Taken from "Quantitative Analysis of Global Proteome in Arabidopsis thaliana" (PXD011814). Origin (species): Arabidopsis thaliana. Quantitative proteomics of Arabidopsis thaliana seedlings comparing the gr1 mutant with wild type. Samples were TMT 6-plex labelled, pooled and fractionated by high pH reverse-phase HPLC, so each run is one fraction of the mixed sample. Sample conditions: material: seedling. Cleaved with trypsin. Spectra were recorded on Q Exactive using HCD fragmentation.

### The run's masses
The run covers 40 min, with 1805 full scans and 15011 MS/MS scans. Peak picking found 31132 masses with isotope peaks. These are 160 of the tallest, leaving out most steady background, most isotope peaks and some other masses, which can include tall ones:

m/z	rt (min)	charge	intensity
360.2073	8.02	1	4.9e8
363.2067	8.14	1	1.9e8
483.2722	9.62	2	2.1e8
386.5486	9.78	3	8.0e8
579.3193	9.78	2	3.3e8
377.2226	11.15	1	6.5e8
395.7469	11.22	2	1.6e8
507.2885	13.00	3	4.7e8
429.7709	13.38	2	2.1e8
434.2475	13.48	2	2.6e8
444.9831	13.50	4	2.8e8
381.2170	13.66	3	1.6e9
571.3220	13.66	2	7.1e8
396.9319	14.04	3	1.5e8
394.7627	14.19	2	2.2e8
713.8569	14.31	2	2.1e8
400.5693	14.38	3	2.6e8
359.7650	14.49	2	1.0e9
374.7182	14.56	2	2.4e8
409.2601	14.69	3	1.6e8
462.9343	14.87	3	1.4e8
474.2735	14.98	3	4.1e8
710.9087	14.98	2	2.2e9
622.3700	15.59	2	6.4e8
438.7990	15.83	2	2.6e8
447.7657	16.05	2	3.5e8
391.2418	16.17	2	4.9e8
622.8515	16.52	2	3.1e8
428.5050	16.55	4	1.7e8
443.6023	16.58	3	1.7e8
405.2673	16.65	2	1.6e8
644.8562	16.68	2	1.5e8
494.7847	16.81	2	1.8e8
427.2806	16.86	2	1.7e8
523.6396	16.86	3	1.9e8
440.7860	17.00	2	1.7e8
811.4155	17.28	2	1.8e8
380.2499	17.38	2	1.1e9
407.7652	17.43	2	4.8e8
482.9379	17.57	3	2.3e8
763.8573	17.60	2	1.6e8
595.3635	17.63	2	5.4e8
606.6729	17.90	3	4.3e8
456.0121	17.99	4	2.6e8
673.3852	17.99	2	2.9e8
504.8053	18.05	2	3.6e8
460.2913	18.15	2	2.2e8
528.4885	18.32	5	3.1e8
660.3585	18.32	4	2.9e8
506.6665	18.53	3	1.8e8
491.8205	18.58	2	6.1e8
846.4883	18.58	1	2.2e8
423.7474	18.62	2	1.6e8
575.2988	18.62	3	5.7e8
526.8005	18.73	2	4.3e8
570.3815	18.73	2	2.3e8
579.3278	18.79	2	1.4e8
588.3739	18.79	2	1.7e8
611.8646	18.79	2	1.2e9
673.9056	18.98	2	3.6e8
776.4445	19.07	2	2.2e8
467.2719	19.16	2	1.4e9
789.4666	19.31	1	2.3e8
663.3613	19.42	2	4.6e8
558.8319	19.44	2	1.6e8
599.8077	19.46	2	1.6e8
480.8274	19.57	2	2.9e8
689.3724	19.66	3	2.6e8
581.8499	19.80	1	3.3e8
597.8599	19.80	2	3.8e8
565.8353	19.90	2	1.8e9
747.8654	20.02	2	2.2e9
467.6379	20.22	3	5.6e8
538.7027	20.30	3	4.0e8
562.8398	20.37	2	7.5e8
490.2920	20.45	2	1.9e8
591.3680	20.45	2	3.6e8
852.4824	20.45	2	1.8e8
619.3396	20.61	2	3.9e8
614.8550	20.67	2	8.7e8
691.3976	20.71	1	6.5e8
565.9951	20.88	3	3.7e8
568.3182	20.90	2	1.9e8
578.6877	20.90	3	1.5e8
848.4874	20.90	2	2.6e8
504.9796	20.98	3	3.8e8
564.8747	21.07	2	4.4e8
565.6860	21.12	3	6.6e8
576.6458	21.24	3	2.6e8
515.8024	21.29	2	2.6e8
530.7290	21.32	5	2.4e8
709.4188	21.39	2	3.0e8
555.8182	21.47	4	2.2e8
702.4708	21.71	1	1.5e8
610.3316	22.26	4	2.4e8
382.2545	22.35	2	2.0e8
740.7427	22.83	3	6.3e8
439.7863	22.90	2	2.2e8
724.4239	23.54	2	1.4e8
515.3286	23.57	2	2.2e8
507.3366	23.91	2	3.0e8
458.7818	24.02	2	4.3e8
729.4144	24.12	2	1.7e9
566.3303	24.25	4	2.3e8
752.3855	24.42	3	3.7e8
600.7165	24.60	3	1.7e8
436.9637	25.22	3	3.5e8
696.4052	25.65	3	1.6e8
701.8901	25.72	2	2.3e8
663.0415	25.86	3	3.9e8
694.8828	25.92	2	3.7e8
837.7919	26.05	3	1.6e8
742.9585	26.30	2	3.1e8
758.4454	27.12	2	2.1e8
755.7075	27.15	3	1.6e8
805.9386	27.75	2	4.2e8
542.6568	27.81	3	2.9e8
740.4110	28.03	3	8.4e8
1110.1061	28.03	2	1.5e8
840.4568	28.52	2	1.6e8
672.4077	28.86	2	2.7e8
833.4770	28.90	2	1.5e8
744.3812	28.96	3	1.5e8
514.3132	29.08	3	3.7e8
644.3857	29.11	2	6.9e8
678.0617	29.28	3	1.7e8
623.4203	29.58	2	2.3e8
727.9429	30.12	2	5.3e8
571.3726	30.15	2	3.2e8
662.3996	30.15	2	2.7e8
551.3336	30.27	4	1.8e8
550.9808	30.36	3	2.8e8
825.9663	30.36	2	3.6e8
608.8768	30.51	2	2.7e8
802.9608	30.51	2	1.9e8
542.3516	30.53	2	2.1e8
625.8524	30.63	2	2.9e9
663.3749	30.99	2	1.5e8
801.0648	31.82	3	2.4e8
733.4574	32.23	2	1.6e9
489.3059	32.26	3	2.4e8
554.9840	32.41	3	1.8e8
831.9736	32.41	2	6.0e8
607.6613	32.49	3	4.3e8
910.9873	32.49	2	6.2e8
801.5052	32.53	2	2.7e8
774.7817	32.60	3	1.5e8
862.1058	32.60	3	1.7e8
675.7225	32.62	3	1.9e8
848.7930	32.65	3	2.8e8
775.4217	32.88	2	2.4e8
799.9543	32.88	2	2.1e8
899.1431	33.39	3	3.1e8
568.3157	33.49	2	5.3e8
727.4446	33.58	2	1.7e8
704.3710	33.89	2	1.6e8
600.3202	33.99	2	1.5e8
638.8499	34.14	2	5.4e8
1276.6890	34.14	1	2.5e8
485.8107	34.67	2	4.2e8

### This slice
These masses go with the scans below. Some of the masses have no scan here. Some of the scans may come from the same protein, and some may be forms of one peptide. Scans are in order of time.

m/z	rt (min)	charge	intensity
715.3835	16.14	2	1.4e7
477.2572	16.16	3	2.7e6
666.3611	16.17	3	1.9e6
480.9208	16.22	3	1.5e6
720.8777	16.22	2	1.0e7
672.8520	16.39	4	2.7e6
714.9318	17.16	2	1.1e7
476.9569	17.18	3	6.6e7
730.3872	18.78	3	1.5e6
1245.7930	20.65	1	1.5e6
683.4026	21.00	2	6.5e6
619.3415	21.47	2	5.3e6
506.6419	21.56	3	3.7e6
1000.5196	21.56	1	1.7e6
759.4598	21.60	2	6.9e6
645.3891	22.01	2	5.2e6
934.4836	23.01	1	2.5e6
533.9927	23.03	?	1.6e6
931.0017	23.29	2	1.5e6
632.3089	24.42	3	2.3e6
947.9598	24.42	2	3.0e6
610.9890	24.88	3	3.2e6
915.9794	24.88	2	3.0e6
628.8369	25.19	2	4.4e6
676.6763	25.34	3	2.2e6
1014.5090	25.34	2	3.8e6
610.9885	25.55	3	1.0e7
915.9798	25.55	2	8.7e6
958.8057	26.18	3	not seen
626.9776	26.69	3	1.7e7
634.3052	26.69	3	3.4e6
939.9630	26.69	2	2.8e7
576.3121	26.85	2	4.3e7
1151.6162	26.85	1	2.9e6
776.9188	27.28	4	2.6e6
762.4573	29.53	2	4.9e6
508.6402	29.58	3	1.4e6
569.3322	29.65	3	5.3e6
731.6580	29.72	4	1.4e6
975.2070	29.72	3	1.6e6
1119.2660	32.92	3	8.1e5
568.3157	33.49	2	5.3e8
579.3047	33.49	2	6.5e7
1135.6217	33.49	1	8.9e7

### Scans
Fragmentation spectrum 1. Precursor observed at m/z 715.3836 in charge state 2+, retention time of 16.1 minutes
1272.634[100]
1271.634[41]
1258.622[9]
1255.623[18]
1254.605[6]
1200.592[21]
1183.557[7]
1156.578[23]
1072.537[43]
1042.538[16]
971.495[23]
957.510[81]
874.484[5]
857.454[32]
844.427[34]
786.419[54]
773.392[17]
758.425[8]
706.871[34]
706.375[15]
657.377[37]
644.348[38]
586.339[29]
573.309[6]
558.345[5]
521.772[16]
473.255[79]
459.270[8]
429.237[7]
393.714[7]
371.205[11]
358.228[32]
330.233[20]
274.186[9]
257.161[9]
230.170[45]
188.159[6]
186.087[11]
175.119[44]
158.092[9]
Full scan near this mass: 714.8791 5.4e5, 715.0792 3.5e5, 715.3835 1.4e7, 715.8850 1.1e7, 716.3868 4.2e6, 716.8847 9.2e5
Interpretation: (tmt)-QDLAEANANVR, probability 99%
Source protein: Prefoldin subunit 6 (PFD6, Q2HIK4)
Annotated peaks: y1-NH3 158.092; y1 175.119; int. AN 186.087; cleaved tag 230.170; y2-NH3 257.161; y2 274.186; a1 330.233; b1 358.228; y3-NH3 371.205; y4 459.270; b2 473.255; a3 558.345; y5 573.309; b3 586.339; y6 644.348; b4 657.377; precursor-H2O++ 706.375; precursor-NH3++ 706.871; a5 758.425; y7 773.392; b5 786.419; y8 844.427; b6 857.454; y9 957.510; b7 971.495; b8 1042.538; y10 1072.537; b9 1156.578

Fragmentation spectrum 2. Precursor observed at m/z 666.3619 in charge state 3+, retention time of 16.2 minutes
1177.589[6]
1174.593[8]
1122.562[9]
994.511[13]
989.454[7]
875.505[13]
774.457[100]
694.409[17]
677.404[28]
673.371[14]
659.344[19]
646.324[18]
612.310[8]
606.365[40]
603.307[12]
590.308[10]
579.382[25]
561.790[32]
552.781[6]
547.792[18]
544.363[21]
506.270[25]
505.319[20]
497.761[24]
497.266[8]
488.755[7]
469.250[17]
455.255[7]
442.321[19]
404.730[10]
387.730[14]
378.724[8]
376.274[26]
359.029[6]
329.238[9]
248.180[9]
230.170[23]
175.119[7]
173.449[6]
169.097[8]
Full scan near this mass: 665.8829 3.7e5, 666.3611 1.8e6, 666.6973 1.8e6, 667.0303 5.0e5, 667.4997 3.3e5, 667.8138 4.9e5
Interpretation: not identified

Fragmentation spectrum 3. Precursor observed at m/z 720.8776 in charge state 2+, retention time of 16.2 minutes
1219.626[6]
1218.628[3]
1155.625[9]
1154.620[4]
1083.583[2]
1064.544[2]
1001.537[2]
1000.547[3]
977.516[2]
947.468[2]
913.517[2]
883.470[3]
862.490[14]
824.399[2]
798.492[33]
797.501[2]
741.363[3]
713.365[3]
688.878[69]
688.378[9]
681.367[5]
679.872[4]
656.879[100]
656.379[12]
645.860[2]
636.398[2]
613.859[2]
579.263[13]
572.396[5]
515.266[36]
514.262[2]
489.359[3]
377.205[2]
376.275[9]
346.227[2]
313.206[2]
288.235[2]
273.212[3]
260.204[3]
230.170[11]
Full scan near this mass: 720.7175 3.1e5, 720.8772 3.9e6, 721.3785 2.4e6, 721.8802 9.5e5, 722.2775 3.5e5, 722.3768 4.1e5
Interpretation: (tmt)-M(ox)SDPEM(ox)IK(tmt), probability 90%
Source protein: Pyridoxal 5'-phosphate synthase subunit PDX1.1 (PDX11, O80448)
Annotated peaks: cleaved tag 230.170; y1 376.275; b1 377.205; y2 489.359; b3-CH4SO 515.266; y3-CH4SO 572.396; b3 579.263; y3 636.398; precursor-CH4SO++ 688.878; b5-CH4SO 741.363; y5-CH4SO 798.492; y5 862.490; y6-CH4SO 913.517; y6 977.516; y7-CH4SO 1000.547; y7 1064.544

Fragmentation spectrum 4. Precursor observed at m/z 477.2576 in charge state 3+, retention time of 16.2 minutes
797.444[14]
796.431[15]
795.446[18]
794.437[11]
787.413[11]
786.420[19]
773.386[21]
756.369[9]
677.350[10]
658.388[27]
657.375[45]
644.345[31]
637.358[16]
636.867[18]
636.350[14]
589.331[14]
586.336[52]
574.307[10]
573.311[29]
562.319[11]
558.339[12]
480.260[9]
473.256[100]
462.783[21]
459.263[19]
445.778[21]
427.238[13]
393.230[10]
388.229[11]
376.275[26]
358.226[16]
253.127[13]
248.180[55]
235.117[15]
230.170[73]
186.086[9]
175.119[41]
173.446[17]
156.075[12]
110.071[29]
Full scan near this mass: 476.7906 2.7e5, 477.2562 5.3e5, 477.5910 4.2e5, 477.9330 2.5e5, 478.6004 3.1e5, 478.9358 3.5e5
The same neutral mass as scan 1, in a different charge state and at about the same time. Recurring here: that scan's b3, b4, b5, y1, y4, y5, y6 and y7.
Interpretation: (tmt)-QDLAEANANVR, probability 99%
Source protein: Prefoldin subunit 6 (PFD6, Q2HIK4)
Annotated peaks: y1 175.119; int. AN 186.086; cleaved tag 230.170; b1 358.226; y3 388.229; y4 459.263; b2 473.256; a3 558.339; y5 573.311; b3 586.336; y6 644.345; b4 657.375; y7-NH3 756.369; y7 773.386; b5 786.420

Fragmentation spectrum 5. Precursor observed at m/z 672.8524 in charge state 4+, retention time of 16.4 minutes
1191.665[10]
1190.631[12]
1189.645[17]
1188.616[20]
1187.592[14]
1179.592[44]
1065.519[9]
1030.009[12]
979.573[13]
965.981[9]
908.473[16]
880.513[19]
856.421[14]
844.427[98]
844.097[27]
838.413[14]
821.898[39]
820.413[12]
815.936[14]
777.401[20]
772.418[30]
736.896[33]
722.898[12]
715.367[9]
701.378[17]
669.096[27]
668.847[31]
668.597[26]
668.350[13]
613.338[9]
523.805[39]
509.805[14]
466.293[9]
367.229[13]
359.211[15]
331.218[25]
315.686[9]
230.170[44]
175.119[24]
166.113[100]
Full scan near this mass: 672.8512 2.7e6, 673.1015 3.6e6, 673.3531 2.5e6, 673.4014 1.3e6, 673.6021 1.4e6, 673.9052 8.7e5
Interpretation: (tmt)-EWGSK(tmt)PGSGGAASGQNEAIDRR, probability 99%
Source protein: hypothetical protein (AT9943_LOCUS8299, A0A7G2EEZ1)
Annotated peaks: y2++ 166.113; y1 175.119; cleaved tag 230.170; y5++ 315.686; y2 331.218; b1 359.211; b5++ 523.805; y5-NH3 613.338; precursor-H2O++++ 668.350; precursor-NH3++++ 668.597; precursor-NH3++++ isotope 668.847; precursor-NH3++++ 2nd isotope 669.096; b10++ 701.378; y20+++ 715.367; b11++ 736.896; b12++ 772.418; y21+++ 777.401; b13++ 815.936; y17++ 821.898; y7-NH3 856.421; b15++ 908.473; b17++ 1030.009; b18++ 1065.519; b20++ 1179.592

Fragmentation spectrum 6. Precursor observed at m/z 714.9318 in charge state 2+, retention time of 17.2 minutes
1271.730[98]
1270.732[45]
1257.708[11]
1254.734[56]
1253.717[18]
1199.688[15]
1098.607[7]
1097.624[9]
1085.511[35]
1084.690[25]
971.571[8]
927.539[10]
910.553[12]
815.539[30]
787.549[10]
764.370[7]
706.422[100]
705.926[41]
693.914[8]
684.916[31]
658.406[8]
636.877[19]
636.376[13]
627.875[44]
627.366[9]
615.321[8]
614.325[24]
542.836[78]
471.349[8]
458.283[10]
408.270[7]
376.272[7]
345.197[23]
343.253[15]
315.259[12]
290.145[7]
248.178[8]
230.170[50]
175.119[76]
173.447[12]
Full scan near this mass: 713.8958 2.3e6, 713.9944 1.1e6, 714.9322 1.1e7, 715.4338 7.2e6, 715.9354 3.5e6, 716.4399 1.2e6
Interpretation: (tmt)-DLK(tmt)PLNDR, probability 95%
Source protein: 20 kDa chaperonin, chloroplastic (CPN20, O65282)
Annotated peaks: y1 175.119; cleaved tag 230.170; y2 290.145; b1 345.197; b2 458.283; int. LK(tmt) 471.349; y7++ 542.836; y5 614.325; b7++ 627.875; precursor-H2O++ 705.926; precursor-NH3++ 706.422; a3 787.549; b3 815.539; b7 1254.734

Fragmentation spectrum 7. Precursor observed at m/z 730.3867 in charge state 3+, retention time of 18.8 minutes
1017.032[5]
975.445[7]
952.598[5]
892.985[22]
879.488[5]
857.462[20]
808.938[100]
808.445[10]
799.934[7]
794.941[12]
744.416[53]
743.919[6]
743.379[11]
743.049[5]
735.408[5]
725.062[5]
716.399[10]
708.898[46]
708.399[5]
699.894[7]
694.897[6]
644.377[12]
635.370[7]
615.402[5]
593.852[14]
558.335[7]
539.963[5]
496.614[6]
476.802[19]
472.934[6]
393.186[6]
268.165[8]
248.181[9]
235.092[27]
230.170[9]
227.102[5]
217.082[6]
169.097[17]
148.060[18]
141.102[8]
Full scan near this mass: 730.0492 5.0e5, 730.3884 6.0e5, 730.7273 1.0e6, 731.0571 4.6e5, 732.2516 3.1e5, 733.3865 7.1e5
Interpretation: (tmt)-IK(tmt)HDYATEAEPAVASE, probability 99%
Source protein: Mitochondrial pyruvate carrier 4 (MPC4, O49636)
Annotated peaks: int. PA-CO 141.102; y1 148.060; int. PA 169.097; y2-H2O 217.082; int. EP 227.102; cleaved tag 230.170; y2 235.092; int. PAV 268.165; b4++ 476.802; b5++ 558.335; b6++ 593.852; b7-H2O++ 635.370; b7++ 644.377; b8-H2O++ 699.894; b8++ 708.898; b9-H2O++ 735.408; b9++ 744.416; b10-H2O++ 799.934; b10++ 808.938; b11++ 857.462; b12++ 892.985; b4 952.598

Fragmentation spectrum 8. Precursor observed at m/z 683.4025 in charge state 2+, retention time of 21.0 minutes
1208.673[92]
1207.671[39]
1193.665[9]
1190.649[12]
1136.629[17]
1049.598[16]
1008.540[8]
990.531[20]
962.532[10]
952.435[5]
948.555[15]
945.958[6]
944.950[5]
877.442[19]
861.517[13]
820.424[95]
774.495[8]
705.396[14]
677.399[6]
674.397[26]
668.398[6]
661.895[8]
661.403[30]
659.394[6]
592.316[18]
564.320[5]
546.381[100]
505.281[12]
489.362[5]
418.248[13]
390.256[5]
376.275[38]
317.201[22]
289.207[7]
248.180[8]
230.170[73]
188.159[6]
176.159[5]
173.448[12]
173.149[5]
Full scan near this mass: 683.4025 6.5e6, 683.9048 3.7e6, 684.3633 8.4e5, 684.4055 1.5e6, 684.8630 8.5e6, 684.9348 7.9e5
Interpretation: (tmt)-STSSLDGLK(tmt), probability 99%
Source protein: F13K23.5 protein (F13K23.5, Q9LPW9)
Annotated peaks: cleaved tag 230.170; a1 289.207; b1 317.201; y1 376.275; a2 390.256; b2 418.248; y2 489.362; b3 505.281; y3 546.381; a4 564.320; b4 592.316; y4 661.403; precursor-H2O++ 674.397; a5 677.399; b5 705.396; y5 774.495; b6 820.424; y6 861.517; b7 877.442; y7 948.555; a8 962.532; b8 990.531; y8 1049.598

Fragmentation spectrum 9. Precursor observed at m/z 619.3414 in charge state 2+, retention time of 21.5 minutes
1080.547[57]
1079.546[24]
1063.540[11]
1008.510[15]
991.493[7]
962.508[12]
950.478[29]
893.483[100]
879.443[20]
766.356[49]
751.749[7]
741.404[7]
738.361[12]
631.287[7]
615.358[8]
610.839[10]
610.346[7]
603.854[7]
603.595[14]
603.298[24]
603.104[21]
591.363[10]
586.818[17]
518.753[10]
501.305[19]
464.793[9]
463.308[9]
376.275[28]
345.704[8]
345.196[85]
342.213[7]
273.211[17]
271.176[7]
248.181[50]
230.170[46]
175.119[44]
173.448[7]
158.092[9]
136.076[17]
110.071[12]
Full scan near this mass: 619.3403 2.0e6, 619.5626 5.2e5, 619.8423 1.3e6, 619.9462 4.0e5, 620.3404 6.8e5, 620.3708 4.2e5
Interpretation: (tmt)-DGSNYIALR, probability 99%
Source protein: 20 kDa chaperonin, chloroplastic (CPN20, O65282)
Annotated peaks: imm Y 136.076; y1-NH3 158.092; y1 175.119; cleaved tag 230.170; y2-NH3 271.176; y3-NH3 342.213; b1 345.196; b4 603.298; a5 738.361; b5 766.356; b6 879.443; y8 893.483; b7 950.478

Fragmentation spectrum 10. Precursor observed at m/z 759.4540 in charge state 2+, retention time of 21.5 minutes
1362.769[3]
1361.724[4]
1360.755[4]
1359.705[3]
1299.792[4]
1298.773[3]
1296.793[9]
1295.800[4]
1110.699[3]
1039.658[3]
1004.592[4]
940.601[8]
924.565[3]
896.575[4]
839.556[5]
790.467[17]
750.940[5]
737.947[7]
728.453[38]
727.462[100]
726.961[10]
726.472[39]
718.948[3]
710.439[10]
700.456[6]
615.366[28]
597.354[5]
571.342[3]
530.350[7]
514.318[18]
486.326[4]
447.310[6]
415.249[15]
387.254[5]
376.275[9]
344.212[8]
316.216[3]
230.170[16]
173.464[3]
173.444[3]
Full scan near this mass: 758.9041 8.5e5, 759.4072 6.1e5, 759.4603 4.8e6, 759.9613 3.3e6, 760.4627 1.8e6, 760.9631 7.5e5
Interpretation: (tmt)-NAVTIPVM(ox)AK(tmt), probability 90%
Source protein: Pyridoxal 5'-phosphate synthase subunit PDX1.1 (PDX11, O80448)
Annotated peaks: cleaved tag 230.170; a1 316.216; b1 344.212; y1 376.275; a2 387.254; b2 415.249; y2 447.310; a3 486.326; b3 514.318; y3-CH4SO 530.350; b4-H2O 597.354; b4 615.366; a5 700.456; b5-H2O 710.439; y5-CH4SO 726.472; precursor-CH4SO++ 727.462; b5 728.453; precursor-NH3++ 750.940; y5 790.467; y6-CH4SO 839.556; a7 896.575; b7 924.565; y7-CH4SO 940.601; y7 1004.592; y9-CH4SO 1110.699

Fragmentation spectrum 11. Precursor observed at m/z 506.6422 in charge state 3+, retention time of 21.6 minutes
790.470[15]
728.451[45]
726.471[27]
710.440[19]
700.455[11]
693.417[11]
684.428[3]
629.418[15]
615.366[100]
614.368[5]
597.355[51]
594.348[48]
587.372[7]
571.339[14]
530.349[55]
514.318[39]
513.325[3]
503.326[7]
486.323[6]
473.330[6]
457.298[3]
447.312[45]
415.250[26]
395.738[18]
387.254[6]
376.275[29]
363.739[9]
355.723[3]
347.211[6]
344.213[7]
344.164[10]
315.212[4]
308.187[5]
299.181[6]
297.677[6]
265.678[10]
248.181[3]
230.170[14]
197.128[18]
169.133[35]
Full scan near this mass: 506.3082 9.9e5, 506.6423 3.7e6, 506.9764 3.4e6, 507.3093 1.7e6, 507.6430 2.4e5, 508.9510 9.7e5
The same neutral mass as scan 10, in a different charge state and at about the same time. The peaks in common include that scan's b1, b2, b3, b4, b5, y1, y2 and y5.
Interpretation: (tmt)-NAVTIPVM(ox)AK(tmt), probability 99%
Source protein: Pyridoxal 5'-phosphate synthase subunit PDX1.1 (PDX11, O80448)
Annotated peaks: int. PV-CO 169.133; int. PV 197.128; cleaved tag 230.170; y3-CH4SO++ 265.678; y3++ 297.677; y4-CH4SO++ 315.212; int. PVM(ox) 344.164; b1 344.213; y4++ 347.211; y5-CH4SO++ 363.739; y1 376.275; a2 387.254; y5++ 395.738; b2 415.250; y2 447.312; a3 486.323; b3 514.318; y3-CH4SO 530.349; a4 587.372; y3 594.348; b4-H2O 597.355; b4 615.366; y4-CH4SO 629.418; y4 693.417; a5 700.455; b5-H2O 710.440; y5-CH4SO 726.471; b5 728.451; y5 790.470

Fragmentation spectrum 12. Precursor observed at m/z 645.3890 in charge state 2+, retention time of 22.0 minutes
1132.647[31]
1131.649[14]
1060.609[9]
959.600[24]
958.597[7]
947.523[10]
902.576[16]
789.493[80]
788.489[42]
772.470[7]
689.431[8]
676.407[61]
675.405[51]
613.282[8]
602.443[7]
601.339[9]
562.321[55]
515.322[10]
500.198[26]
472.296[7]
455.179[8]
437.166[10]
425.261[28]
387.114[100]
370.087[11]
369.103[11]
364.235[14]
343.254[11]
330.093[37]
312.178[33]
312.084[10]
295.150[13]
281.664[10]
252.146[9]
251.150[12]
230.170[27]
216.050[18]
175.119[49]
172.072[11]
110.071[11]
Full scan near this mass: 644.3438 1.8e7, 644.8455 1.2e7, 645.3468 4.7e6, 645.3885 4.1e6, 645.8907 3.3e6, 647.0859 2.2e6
Interpretation: (tmt)-LEEAK(tmt)LE, probability 30%; or another sequence or form, probability 70%
Annotated peaks: cleaved tag 230.170; b1 343.254; b2 472.296; b5++ 515.322; b3 601.339; y6 947.523

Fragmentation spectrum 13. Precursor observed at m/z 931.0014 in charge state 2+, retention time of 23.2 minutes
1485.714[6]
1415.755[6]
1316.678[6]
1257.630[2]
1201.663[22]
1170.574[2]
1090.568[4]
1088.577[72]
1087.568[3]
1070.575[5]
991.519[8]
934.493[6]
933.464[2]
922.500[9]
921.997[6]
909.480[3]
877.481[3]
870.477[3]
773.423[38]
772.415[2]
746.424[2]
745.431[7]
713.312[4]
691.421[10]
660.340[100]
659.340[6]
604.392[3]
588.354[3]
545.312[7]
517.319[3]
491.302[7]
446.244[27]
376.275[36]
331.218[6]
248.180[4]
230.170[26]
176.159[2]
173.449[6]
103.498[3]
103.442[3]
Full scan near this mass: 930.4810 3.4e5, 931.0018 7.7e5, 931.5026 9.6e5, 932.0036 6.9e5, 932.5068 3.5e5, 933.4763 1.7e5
Interpretation: (tmt)-TDVDIPGGGESLDK(tmt), probability 99%
Source protein: Phosphoglycerate mutase-like protein 4 (At3g50520, Q9SCS3)
Annotated peaks: cleaved tag 230.170; b1 331.218; y1 376.275; b2 446.244; y2 491.302; a3 517.319; b3 545.312; y3 604.392; b4 660.340; y4 691.421; a5 745.431; b5 773.423; b6 870.477; y6 877.481; b7-H2O 909.480; precursor-H2O++ 921.997; precursor-H2O++ isotope 922.500; y7 934.493; y8 991.519; y9-H2O 1070.575; y9 1088.577; b10 1170.574; y10 1201.663; y11 1316.678; y12 1415.755; b13 1485.714

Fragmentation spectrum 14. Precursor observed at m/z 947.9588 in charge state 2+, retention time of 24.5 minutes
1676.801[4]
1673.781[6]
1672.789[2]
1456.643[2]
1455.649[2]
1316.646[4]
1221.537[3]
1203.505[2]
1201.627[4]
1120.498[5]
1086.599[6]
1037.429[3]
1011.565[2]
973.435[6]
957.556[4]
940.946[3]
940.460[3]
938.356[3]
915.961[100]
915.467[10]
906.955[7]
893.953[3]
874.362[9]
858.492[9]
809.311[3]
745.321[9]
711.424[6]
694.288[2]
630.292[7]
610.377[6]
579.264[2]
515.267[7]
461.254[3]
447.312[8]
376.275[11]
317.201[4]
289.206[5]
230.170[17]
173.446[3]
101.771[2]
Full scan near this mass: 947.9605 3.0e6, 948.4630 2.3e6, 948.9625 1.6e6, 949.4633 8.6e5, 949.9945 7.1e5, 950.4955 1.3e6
Interpretation: (tmt)-SM(ox)DDDEVFTYAK(tmt), probability 99%
Source protein: Pyridoxal 5'-phosphate synthase subunit PDX1.1 (PDX11, O80448)
Annotated peaks: cleaved tag 230.170; a1 289.206; b1 317.201; y1 376.275; y2 447.312; b3-CH4SO 515.267; b3 579.264; y3 610.377; b4-CH4SO 630.292; b4 694.288; y4 711.424; b5-CH4SO 745.321; b5 809.311; y5 858.492; b6-CH4SO 874.362; precursor-CH4SO++ 915.961; b6 938.356; y6 957.556; b7-CH4SO 973.435; b7 1037.429; y7 1086.599; b8-CH4SO 1120.498; y8 1201.627; b9-CH4SO 1221.537; y9 1316.646; b11-CH4SO 1455.649; b11-CH4SO isotope 1456.643

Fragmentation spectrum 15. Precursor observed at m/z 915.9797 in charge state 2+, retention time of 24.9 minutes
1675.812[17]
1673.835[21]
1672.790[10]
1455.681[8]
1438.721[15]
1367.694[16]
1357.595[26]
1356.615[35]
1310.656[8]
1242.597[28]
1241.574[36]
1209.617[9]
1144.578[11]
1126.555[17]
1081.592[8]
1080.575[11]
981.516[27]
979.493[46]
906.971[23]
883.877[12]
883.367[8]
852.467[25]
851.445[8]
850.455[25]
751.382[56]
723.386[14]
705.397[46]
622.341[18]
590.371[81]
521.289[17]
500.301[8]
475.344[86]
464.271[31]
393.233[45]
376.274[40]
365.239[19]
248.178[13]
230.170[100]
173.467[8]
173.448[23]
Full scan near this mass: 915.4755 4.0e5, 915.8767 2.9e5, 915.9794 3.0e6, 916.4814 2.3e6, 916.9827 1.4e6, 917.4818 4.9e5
Interpretation: (tmt)-YAGTEVEFN(deam)DVK(tmt), probability 99%
Source protein: 20 kDa chaperonin, chloroplastic (CPN20, O65282)
Annotated peaks: cleaved tag 230.170; a1 365.239; y1 376.274; b1 393.233; b2 464.271; y2 475.344; b3 521.289; y3 590.371; b4 622.341; y4 705.397; a5 723.386; b5 751.382; b6 850.455; y5 852.467; precursor-H2O++ 906.971; b7 979.493; y6 981.516; y7 1080.575; b8 1126.555; y8 1209.617; b9 1241.574; y9 1310.656; b10 1356.615; y10 1367.694; y11 1438.721; b11 1455.681

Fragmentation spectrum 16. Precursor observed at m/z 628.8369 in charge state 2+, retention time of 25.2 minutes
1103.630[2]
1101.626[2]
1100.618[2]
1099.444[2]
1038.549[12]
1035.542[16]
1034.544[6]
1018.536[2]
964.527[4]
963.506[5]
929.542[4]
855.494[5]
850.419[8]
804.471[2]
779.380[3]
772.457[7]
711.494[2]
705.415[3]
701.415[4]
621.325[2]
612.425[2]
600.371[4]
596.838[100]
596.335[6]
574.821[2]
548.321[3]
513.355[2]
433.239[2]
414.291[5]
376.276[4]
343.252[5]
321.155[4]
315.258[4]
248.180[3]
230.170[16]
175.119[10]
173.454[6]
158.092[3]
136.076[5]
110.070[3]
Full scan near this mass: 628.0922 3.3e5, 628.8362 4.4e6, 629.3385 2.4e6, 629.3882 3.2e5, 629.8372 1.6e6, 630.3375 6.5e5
Interpretation: (tmt)-LAWTAM(ox)YR, probability 99%
Source protein: Large ribosomal subunit protein eL24y (RPL24B, P38666)
Annotated peaks: imm Y 136.076; y1-NH3 158.092; y1 175.119; cleaved tag 230.170; a1 315.258; y2-NH3 321.155; b1 343.252; b2 414.291; precursor-CH4SO++ 596.838; b3 600.371; b4 701.415; b5 772.457; y6-CH4SO 779.380; y7-CH4SO 850.419; b6-CH4SO 855.494

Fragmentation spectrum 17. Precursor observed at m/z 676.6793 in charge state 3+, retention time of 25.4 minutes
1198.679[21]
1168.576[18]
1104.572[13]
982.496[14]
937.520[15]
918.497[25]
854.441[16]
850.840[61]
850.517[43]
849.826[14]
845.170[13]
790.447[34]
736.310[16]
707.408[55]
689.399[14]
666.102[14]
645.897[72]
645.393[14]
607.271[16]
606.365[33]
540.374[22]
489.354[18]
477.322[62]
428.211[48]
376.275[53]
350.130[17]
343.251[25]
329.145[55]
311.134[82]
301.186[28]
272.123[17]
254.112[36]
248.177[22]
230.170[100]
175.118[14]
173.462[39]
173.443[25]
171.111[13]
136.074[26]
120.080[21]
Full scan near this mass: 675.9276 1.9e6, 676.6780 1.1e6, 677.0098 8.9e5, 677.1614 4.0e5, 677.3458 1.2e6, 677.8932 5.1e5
Interpretation: (ac)-AGTGVVAVYGEGAM(ox)TETK(tmt), probability 99%
Source protein: Pyridoxal 5'-phosphate synthase subunit PDX1.1 (PDX11, O80448) (or a close relative)
Annotated peaks: imm Y 136.074; int. VA 171.111; cleaved tag 230.170; b3-H2O 254.112; b3 272.123; b4-H2O 311.134; b4 329.145; y1 376.275; b5 428.211; y2 477.322; y3 606.365; y4-H2O 689.399; y4 707.408; y5-CH4SO 790.447; y5 854.441; y7 982.496; y9-CH4SO 1104.572; y9 1168.576

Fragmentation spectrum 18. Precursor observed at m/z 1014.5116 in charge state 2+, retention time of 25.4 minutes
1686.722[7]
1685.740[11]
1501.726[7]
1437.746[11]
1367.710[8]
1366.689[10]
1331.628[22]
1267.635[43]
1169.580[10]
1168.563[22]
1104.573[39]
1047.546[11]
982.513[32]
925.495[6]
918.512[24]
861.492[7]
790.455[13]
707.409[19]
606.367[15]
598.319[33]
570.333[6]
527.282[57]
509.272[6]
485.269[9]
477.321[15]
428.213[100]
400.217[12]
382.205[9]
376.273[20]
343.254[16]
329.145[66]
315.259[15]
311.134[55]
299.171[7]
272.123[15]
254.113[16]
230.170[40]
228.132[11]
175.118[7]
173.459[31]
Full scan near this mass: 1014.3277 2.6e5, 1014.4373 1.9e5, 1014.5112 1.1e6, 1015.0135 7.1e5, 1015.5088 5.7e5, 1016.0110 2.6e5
The same neutral mass as scan 17, in a different charge state and at about the same time. Recurring here: scan 17's b4, b5, y1, y2, y3, y4, y7 and y9.
Interpretation: (ac)-AGTGVVAVYGEGAM(ox)TETK(tmt), probability 99%
Source protein: Pyridoxal 5'-phosphate synthase subunit PDX1.1 (PDX11, O80448) (or a close relative)
Annotated peaks: cleaved tag 230.170; b3-H2O 254.113; b3 272.123; b4-H2O 311.134; b4 329.145; y1 376.273; a5 400.217; b5 428.213; y2 477.321; b6-H2O 509.272; b6 527.282; b7 598.319; y3 606.367; y4 707.409; y7-CH4SO 918.512; y6 925.495; y7 982.513; y8-CH4SO 1047.546; y9-CH4SO 1104.573; y9 1168.563; y10-CH4SO 1267.635; y10 1331.628; y12-CH4SO 1437.746; y12 1501.726

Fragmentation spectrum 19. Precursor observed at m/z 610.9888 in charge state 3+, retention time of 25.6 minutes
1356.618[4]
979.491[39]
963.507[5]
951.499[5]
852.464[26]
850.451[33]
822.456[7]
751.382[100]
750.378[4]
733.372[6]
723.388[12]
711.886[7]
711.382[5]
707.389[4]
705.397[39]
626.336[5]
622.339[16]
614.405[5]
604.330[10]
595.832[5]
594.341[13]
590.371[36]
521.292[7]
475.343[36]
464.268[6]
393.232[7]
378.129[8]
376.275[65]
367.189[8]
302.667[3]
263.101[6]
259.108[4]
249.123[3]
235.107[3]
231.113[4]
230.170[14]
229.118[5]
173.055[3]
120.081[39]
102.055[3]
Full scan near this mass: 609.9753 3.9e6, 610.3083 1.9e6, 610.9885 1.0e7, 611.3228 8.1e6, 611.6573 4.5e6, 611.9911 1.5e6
Same neutral mass as scan 15, at another charge. Shared peaks include scan 15's b6, b7, b10, y1, y2, y3, y4 and y5.
Interpretation: (tmt)-YAGTEVEFN(deam)DVK(tmt), probability 99%
Source protein: 20 kDa chaperonin, chloroplastic (CPN20, O65282)
Annotated peaks: imm E 102.055; imm F 120.081; int. EV 229.118; cleaved tag 230.170; int. FN(deam)-CO 235.107; int. FN(deam) 263.101; y1 376.275; int. FN(deam)D 378.129; b1 393.232; b2 464.268; y2 475.343; b3 521.292; y3 590.371; a4 594.341; b4-H2O 604.330; b4 622.339; y4 705.397; a5 723.388; b5-H2O 733.372; b5 751.382; a6 822.456; b6 850.451; y5 852.464; a7 951.499; b7 979.491; b10 1356.618

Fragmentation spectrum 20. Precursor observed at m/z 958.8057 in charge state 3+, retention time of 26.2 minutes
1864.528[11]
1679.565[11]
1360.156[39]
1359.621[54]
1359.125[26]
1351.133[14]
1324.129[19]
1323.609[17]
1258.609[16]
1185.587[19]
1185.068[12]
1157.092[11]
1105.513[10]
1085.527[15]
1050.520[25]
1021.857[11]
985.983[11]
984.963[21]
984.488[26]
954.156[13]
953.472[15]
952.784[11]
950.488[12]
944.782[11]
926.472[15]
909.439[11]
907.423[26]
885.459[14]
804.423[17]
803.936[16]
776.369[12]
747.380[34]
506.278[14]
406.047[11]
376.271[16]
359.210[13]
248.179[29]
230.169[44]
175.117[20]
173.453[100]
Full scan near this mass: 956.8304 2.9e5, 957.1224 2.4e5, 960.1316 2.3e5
Interpretation: (tmt)-EFSAQDNK(tmt)DLYAEEAAAQMER, probability 90%
Source protein: Protein EXPORTIN 1B (XPO1B, F4IZR5)
Annotated peaks: y1 175.117; cleaved tag 230.169; b1 359.210; b2 506.278; b9++ 747.380; y7 776.369; b10++ 803.936; b11++ 885.459; b6 907.423; precursor-H2O+++ 952.784; y15++ 984.488; b15++ 1085.527; y10 1105.513; y19++ 1185.068; y20++ 1258.609

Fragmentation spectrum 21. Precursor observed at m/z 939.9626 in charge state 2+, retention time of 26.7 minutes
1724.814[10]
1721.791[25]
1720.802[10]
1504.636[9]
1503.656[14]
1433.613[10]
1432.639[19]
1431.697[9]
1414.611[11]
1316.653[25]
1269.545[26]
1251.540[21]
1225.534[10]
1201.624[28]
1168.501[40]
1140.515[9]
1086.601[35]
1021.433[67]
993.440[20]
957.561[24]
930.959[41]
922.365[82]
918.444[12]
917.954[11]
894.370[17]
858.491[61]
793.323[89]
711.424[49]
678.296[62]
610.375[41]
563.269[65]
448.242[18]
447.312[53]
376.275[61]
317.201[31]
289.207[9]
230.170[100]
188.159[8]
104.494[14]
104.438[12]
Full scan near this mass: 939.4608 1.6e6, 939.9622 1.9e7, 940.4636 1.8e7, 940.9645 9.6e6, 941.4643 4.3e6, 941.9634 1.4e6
Relative to scan 14, this peptide measures about 15.99 Da lighter. The peaks in common include scan 14's y2, y3, y4, y5, y6, y7, y8 and y9. Shifted by that mass: scan 14's b3 to 563.269, b4 to 678.296, b5 to 793.323, b6 to 922.365, b7 to 1021.433.
Interpretation: (tmt)-SMDDDEVFTYAK(tmt), probability 99%
Source protein: Pyridoxal 5'-phosphate synthase subunit PDX1.1 (PDX11, O80448)
Annotated peaks: cleaved tag 230.170; a1 289.207; b1 317.201; y1 376.275; y2 447.312; b2 448.242; b3 563.269; y3 610.375; b4 678.296; y4 711.424; b5 793.323; y5 858.491; a6 894.370; b6 922.365; precursor-H2O++ 930.959; y6 957.561; a7 993.440; b7 1021.433; y7 1086.601; b8 1168.501; y8 1201.624; b9-H2O 1251.540; b9 1269.545; y9 1316.653; b10-H2O 1414.611; b11 1503.656

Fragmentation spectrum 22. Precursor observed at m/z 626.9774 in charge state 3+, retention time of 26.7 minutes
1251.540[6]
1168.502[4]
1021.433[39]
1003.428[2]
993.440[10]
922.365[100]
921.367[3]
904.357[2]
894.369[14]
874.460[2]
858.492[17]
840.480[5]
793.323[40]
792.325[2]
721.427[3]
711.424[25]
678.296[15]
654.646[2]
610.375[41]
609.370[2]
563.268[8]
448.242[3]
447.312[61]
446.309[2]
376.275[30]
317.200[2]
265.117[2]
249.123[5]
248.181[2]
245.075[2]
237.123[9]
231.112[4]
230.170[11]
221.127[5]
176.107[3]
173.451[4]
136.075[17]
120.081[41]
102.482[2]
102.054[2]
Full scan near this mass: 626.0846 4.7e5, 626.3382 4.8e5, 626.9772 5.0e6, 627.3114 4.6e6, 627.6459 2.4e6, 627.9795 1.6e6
The same neutral mass as scan 21, in a different charge state and at about the same time. Recurring here: scan 21's b6, b7, b8, y1, y2, y3, y4 and y5.
Interpretation: (tmt)-SMDDDEVFTYAK(tmt), probability 99%
Source protein: Pyridoxal 5'-phosphate synthase subunit PDX1.1 (PDX11, O80448)
Annotated peaks: imm E 102.054; imm F 120.081; imm Y 136.075; int. FT-CO 221.127; cleaved tag 230.170; int. FT-H2O 231.112; int. TY-CO 237.123; int. DE 245.075; int. FT 249.123; int. TY 265.117; b1 317.200; y1 376.275; y2 447.312; b2 448.242; b3 563.268; y3 610.375; b4 678.296; y4 711.424; b5 793.323; y5-H2O 840.480; y5 858.492; a6 894.369; b6-H2O 904.357; b6 922.365; a7 993.440; b7-H2O 1003.428; b7 1021.433; b8 1168.502; b9-H2O 1251.540

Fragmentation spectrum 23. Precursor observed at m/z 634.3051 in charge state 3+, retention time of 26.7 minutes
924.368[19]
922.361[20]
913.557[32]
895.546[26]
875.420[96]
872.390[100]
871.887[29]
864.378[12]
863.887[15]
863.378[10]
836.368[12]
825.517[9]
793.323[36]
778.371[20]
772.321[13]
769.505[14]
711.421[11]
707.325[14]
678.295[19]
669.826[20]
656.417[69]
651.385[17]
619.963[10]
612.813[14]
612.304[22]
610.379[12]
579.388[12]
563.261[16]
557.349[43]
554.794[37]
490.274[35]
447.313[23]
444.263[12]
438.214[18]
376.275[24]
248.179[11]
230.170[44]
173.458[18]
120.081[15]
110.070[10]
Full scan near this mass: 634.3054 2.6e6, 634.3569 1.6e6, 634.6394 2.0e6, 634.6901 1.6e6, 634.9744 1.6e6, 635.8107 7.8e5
Interpretation: no reliable match

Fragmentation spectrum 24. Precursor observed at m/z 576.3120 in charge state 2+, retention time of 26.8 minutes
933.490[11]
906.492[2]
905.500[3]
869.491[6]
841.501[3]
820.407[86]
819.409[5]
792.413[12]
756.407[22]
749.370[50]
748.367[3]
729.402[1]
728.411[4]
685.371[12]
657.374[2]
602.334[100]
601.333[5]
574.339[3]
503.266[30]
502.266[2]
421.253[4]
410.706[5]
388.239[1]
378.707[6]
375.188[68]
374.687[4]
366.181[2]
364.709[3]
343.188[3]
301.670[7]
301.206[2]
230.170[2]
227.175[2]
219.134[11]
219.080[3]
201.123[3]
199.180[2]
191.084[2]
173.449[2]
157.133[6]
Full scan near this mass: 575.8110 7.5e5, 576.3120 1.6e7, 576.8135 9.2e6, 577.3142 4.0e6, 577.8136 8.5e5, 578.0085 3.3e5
Interpretation: (tmt)-ASDVM(ox)AILS, probability 99%
Source protein: 20 kDa chaperonin, chloroplastic (CPN20, O65282)
Annotated peaks: int. M(ox)A-CO 191.084; int. IL-CO 199.180; y2-H2O 201.123; int. M(ox)A 219.080; y2 219.134; int. IL 227.175; cleaved tag 230.170; b1 301.206; b2 388.239; b3 503.266; a4 574.339; b4 602.334; b5-CH4SO 685.371; b5 749.370; b6-CH4SO 756.407; a6 792.413; b6 820.407; b7-CH4SO 869.491; a7 905.500; b7 933.490

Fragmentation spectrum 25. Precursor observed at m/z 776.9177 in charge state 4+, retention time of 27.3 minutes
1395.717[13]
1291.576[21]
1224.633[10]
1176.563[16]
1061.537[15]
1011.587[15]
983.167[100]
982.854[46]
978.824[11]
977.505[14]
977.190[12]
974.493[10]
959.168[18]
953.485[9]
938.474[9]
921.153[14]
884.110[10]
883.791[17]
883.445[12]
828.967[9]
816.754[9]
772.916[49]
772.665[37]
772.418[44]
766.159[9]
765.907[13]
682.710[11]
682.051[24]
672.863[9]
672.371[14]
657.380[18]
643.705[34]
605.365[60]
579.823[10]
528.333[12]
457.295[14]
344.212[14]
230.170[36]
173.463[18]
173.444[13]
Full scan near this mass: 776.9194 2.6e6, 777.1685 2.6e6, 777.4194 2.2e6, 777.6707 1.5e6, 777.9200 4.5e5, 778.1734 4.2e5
Interpretation: no reliable match

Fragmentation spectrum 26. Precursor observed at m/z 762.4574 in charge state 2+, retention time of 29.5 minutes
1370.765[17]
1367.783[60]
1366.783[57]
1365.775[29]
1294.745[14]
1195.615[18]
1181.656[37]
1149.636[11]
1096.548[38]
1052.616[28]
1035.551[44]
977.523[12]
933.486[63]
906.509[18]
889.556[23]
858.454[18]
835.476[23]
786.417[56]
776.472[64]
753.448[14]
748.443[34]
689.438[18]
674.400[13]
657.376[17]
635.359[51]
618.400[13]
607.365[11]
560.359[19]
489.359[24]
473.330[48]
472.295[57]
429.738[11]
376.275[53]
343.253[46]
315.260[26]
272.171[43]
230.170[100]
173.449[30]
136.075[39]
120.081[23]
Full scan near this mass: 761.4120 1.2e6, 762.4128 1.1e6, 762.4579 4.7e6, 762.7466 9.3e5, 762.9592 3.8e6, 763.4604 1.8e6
Interpretation: (tmt)-IEYISAELK(tmt), probability 99%
Source protein: Prefoldin subunit 6 (PFD6, Q2HIK4)
Annotated peaks: imm Y 136.075; cleaved tag 230.170; a1 315.260; b1 343.253; y1 376.275; b2 472.295; y2 489.359; a3 607.365; y3 618.400; b3 635.359; y4 689.438; b4 748.443; precursor-H2O++ 753.448; y5 776.472; b5 835.476; y6 889.556; b6 906.509; b7 1035.551; y7 1052.616; y8 1181.656

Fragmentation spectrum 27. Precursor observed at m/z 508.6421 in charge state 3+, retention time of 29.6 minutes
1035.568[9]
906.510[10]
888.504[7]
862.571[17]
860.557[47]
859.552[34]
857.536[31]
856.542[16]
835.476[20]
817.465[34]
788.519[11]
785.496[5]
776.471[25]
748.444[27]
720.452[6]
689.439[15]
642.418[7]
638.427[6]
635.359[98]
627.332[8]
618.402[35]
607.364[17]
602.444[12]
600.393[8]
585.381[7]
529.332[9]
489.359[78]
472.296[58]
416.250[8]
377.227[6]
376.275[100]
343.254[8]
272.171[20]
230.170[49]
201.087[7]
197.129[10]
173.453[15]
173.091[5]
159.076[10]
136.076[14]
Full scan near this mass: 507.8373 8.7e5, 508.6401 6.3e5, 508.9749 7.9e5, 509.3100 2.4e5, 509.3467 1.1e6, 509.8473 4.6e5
Same neutral mass as scan 26, in a different charge state and at about the same time. The peaks in common include that scan's b4, b5, b6, y1, y2, y3, y4 and y5.
Interpretation: (tmt)-IEYISAELK(tmt), probability 99%
Source protein: Prefoldin subunit 6 (PFD6, Q2HIK4)
Annotated peaks: imm Y 136.076; int. SA 159.076; int. AE-CO 173.091; int. AE 201.087; cleaved tag 230.170; b1 343.254; y1 376.275; b2 472.296; y2 489.359; y3-H2O 600.393; a3 607.364; y3 618.402; b3 635.359; y4 689.439; a4 720.452; b4 748.444; y5 776.471; b5-H2O 817.465; b5 835.476; b6-H2O 888.504; b6 906.510

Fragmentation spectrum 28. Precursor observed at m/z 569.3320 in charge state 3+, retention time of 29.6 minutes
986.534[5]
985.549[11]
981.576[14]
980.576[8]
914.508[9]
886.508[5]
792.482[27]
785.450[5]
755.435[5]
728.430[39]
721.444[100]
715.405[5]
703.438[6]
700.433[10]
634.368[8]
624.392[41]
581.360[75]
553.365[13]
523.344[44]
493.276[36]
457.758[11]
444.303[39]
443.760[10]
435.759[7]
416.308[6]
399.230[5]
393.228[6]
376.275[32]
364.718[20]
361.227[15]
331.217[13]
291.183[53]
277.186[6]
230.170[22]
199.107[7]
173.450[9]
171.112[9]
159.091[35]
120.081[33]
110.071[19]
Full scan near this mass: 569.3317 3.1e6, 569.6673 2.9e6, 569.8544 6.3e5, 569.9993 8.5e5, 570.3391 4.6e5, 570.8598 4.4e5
Interpretation: (tmt)-TIHFWAPTFK(tmt), probability 99%
Source protein: Mitochondrial pyruvate carrier 4 (MPC4, O49636) (or a close relative)
Annotated peaks: imm H 110.071; imm F 120.081; imm W 159.091; int. PT-CO 171.112; int. PT 199.107; cleaved tag 230.170; b3++ 291.183; b1 331.217; y4++ 361.227; b4++ 364.718; y1 376.275; a2 416.308; b2 444.303; b5++ 457.758; b6++ 493.276; y2 523.344; a3 553.365; b3 581.360; y3 624.392; a4 700.433; y4-H2O 703.438; y4 721.444; b4 728.430; y5 792.482; a5 886.508; b5 914.508; b6 985.549

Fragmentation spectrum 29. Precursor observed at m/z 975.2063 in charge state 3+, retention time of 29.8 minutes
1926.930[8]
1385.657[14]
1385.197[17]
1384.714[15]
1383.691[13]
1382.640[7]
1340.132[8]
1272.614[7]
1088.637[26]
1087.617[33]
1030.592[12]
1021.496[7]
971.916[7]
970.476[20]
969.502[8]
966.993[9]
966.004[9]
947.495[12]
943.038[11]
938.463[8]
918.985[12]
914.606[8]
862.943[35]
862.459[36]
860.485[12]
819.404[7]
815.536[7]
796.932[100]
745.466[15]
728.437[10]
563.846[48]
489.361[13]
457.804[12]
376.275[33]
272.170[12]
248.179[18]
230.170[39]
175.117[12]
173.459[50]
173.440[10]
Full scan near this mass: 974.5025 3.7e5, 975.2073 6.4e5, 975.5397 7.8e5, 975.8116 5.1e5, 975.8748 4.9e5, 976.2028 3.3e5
Interpretation: (tmt)-VEK(tmt)VPDSTYDMIGGLDQQIK(tmt), probability 99%
Source protein: 26S proteasome regulatory subunit 8 homolog A (RPT6A, Q9C5U3) (or a close relative)
Annotated peaks: cleaved tag 230.170; y1 376.275; b4++ 457.804; y2 489.361; b6++ 563.846; y4-NH3 728.437; y4 745.466; b10++ 796.932; b3 815.536; b11++ 862.459; b4 914.606; b12++ 918.985; b13++ 947.495; b14-H2O++ 966.993; y7 1030.592; y8 1087.617

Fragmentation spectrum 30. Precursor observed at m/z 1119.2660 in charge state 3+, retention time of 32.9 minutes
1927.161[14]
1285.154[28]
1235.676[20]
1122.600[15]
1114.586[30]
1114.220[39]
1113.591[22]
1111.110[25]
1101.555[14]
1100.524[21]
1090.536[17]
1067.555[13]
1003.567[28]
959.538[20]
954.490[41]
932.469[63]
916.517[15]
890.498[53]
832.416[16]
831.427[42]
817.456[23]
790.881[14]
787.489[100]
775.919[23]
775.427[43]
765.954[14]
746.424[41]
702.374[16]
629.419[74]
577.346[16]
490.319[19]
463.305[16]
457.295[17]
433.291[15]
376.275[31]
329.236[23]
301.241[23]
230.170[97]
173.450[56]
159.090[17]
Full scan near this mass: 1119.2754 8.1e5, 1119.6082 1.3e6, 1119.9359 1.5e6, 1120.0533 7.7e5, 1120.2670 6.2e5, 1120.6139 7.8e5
Interpretation: (tmt)-VQNMETWPFYNSVTGDIK(tmt)PLNSK(tmt), probability 99%
Source protein: Probable plastid-lipid-associated protein 4, chloroplastic (PAP4, Q9LU85)
Annotated peaks: imm W 159.090; cleaved tag 230.170; a1 301.241; b1 329.236; y1 376.275; b2 457.295; y2 463.305; y3 577.346; y7++ 629.419; b4 702.374; y10++ 765.954; y5 787.489; b5 831.427; b6 932.469; b7-H2O 1100.524; y16-NH3++ 1111.110; precursor-NH3+++ 1113.591; b18++ 1285.154

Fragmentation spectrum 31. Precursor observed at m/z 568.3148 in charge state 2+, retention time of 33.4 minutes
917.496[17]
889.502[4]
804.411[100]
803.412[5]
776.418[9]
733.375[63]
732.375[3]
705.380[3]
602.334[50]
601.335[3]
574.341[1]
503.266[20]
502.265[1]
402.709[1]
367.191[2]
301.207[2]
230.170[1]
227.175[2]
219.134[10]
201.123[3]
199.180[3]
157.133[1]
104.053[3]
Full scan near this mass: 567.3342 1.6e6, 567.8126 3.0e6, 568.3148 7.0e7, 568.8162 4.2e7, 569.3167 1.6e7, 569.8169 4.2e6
Against scan 24, this peptide measures about 15.99 Da lighter. Shared peaks include that scan's b1, b3, b4 and y2. Moved by the same mass: scan 24's b5 to 733.375, b6 to 804.411, b7 to 917.496.
Interpretation: (tmt)-ASDVMAILS, probability 99%
Source protein: 20 kDa chaperonin, chloroplastic (CPN20, O65282)
Annotated peaks: imm M 104.053; int. IL-CO 199.180; y2-H2O 201.123; y2 219.134; int. IL 227.175; cleaved tag 230.170; b1 301.207; b3 503.266; a4 574.341; b4 602.334; a5 705.380; b5 733.375; a6 776.418; b6 804.411; a7 889.502; b7 917.496

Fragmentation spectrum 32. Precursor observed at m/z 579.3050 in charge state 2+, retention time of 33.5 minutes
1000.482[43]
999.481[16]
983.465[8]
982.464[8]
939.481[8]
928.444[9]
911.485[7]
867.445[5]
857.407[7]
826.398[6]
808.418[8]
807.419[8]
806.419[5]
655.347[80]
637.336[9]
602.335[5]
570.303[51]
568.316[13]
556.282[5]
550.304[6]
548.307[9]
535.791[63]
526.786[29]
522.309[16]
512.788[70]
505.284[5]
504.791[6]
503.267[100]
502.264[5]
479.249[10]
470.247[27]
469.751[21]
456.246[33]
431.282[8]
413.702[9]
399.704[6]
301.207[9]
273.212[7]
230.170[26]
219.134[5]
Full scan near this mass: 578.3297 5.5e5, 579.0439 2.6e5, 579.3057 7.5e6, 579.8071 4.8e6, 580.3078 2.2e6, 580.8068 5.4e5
Interpretation: unknown

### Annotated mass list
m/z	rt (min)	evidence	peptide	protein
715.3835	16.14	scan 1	(tmt)-QDLAEANANVR	PFD6
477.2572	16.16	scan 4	(tmt)-QDLAEANANVR	PFD6
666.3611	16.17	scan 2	unknown	-
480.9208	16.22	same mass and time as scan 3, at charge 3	(tmt)-M(ox)SDPEM(ox)IK(tmt)	PDX11
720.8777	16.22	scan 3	(tmt)-M(ox)SDPEM(ox)IK(tmt)	PDX11
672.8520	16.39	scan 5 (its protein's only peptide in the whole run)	(tmt)-EWGSK(tmt)PGSGGAASGQNEAIDRR	hypothetical protein (A0A7G2EEZ1) (rests on one peptide)
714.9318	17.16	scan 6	(tmt)-DLK(tmt)PLNDR	CPN20
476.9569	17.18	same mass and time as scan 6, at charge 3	(tmt)-DLK(tmt)PLNDR	CPN20
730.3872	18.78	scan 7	(tmt)-IK(tmt)HDYATEAEPAVASE	MPC4
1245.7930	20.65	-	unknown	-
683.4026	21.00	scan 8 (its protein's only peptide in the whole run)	(tmt)-STSSLDGLK(tmt)	F13K23.5 (rests on one peptide)
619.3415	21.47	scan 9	(tmt)-DGSNYIALR	CPN20
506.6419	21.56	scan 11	(tmt)-NAVTIPVM(ox)AK(tmt)	PDX11
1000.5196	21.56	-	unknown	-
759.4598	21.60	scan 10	(tmt)-NAVTIPVM(ox)AK(tmt)	PDX11
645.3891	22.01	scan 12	(tmt)-LEEAK(tmt)LE (only a guess)	-
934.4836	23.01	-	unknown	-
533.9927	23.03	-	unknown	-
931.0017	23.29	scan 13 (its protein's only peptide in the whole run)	(tmt)-TDVDIPGGGESLDK(tmt)	At3g50520 (rests on one peptide)
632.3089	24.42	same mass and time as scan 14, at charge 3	(tmt)-SM(ox)DDDEVFTYAK(tmt)	PDX11
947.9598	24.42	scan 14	(tmt)-SM(ox)DDDEVFTYAK(tmt)	PDX11
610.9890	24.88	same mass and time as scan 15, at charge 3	(tmt)-YAGTEVEFN(deam)DVK(tmt)	CPN20
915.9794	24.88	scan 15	(tmt)-YAGTEVEFN(deam)DVK(tmt)	CPN20
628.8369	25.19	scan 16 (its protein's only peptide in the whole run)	(tmt)-LAWTAM(ox)YR	RPL24B (rests on one peptide)
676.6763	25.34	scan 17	(ac)-AGTGVVAVYGEGAM(ox)TETK(tmt)	PDX11 (or a close relative)
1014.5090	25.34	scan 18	(ac)-AGTGVVAVYGEGAM(ox)TETK(tmt)	PDX11 (or a close relative)
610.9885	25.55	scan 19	(tmt)-YAGTEVEFN(deam)DVK(tmt)	CPN20
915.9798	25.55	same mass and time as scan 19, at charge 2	(tmt)-YAGTEVEFN(deam)DVK(tmt)	CPN20
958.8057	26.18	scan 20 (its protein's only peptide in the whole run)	(tmt)-EFSAQDNK(tmt)DLYAEEAAAQMER	XPO1B (rests on one peptide)
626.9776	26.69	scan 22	(tmt)-SMDDDEVFTYAK(tmt)	PDX11
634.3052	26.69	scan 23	unknown	-
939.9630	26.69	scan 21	(tmt)-SMDDDEVFTYAK(tmt)	PDX11
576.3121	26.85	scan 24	(tmt)-ASDVM(ox)AILS	CPN20
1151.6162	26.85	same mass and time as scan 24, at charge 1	(tmt)-ASDVM(ox)AILS	CPN20
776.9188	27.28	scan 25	unknown	-
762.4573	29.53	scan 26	(tmt)-IEYISAELK(tmt)	PFD6
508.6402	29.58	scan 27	(tmt)-IEYISAELK(tmt)	PFD6
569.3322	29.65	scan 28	(tmt)-TIHFWAPTFK(tmt)	MPC4 (or a close relative)
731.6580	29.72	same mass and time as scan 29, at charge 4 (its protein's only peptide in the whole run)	(tmt)-VEK(tmt)VPDSTYDMIGGLDQQIK(tmt)	RPT6A (or a close relative) (rests on one peptide)
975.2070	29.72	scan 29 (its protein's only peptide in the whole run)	(tmt)-VEK(tmt)VPDSTYDMIGGLDQQIK(tmt)	RPT6A (or a close relative) (rests on one peptide)
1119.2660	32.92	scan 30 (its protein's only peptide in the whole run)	(tmt)-VQNMETWPFYNSVTGDIK(tmt)PLNSK(tmt)	PAP4 (rests on one peptide)
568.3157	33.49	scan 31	(tmt)-ASDVMAILS	CPN20
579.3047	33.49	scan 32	unknown	-
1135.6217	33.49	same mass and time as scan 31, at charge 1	(tmt)-ASDVMAILS	CPN20

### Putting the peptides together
- Scans 1, 4, 26 and 27: 2 peptides of Prefoldin subunit 6 (PFD6, Q2HIK4). These scans cover residues 71-81 and 84-92 of its 129 residues.
- Scans 3, 10, 11, 14, 17, 18, 21 and 22: 4 peptides of Pyridoxal 5'-phosphate synthase subunit PDX1.1 (PDX11, O80448). These scans cover residues 2-19, 78-85, 89-98 and 193-204 of its 309 residues. 1 of the peptides could also come from a close relative.
- Scans 6, 9, 15, 19, 24 and 31: 4 peptides of 20 kDa chaperonin, chloroplastic (CPN20, O65282). These scans cover residues 128-139, 159-166 and 236-253 of its 253 residues.
- Scans 7 and 28: 2 peptides of Mitochondrial pyruvate carrier 4 (MPC4, O49636). These scans cover residues 18-27 and 93-108 of its 108 residues. 1 of the peptides could also come from a close relative.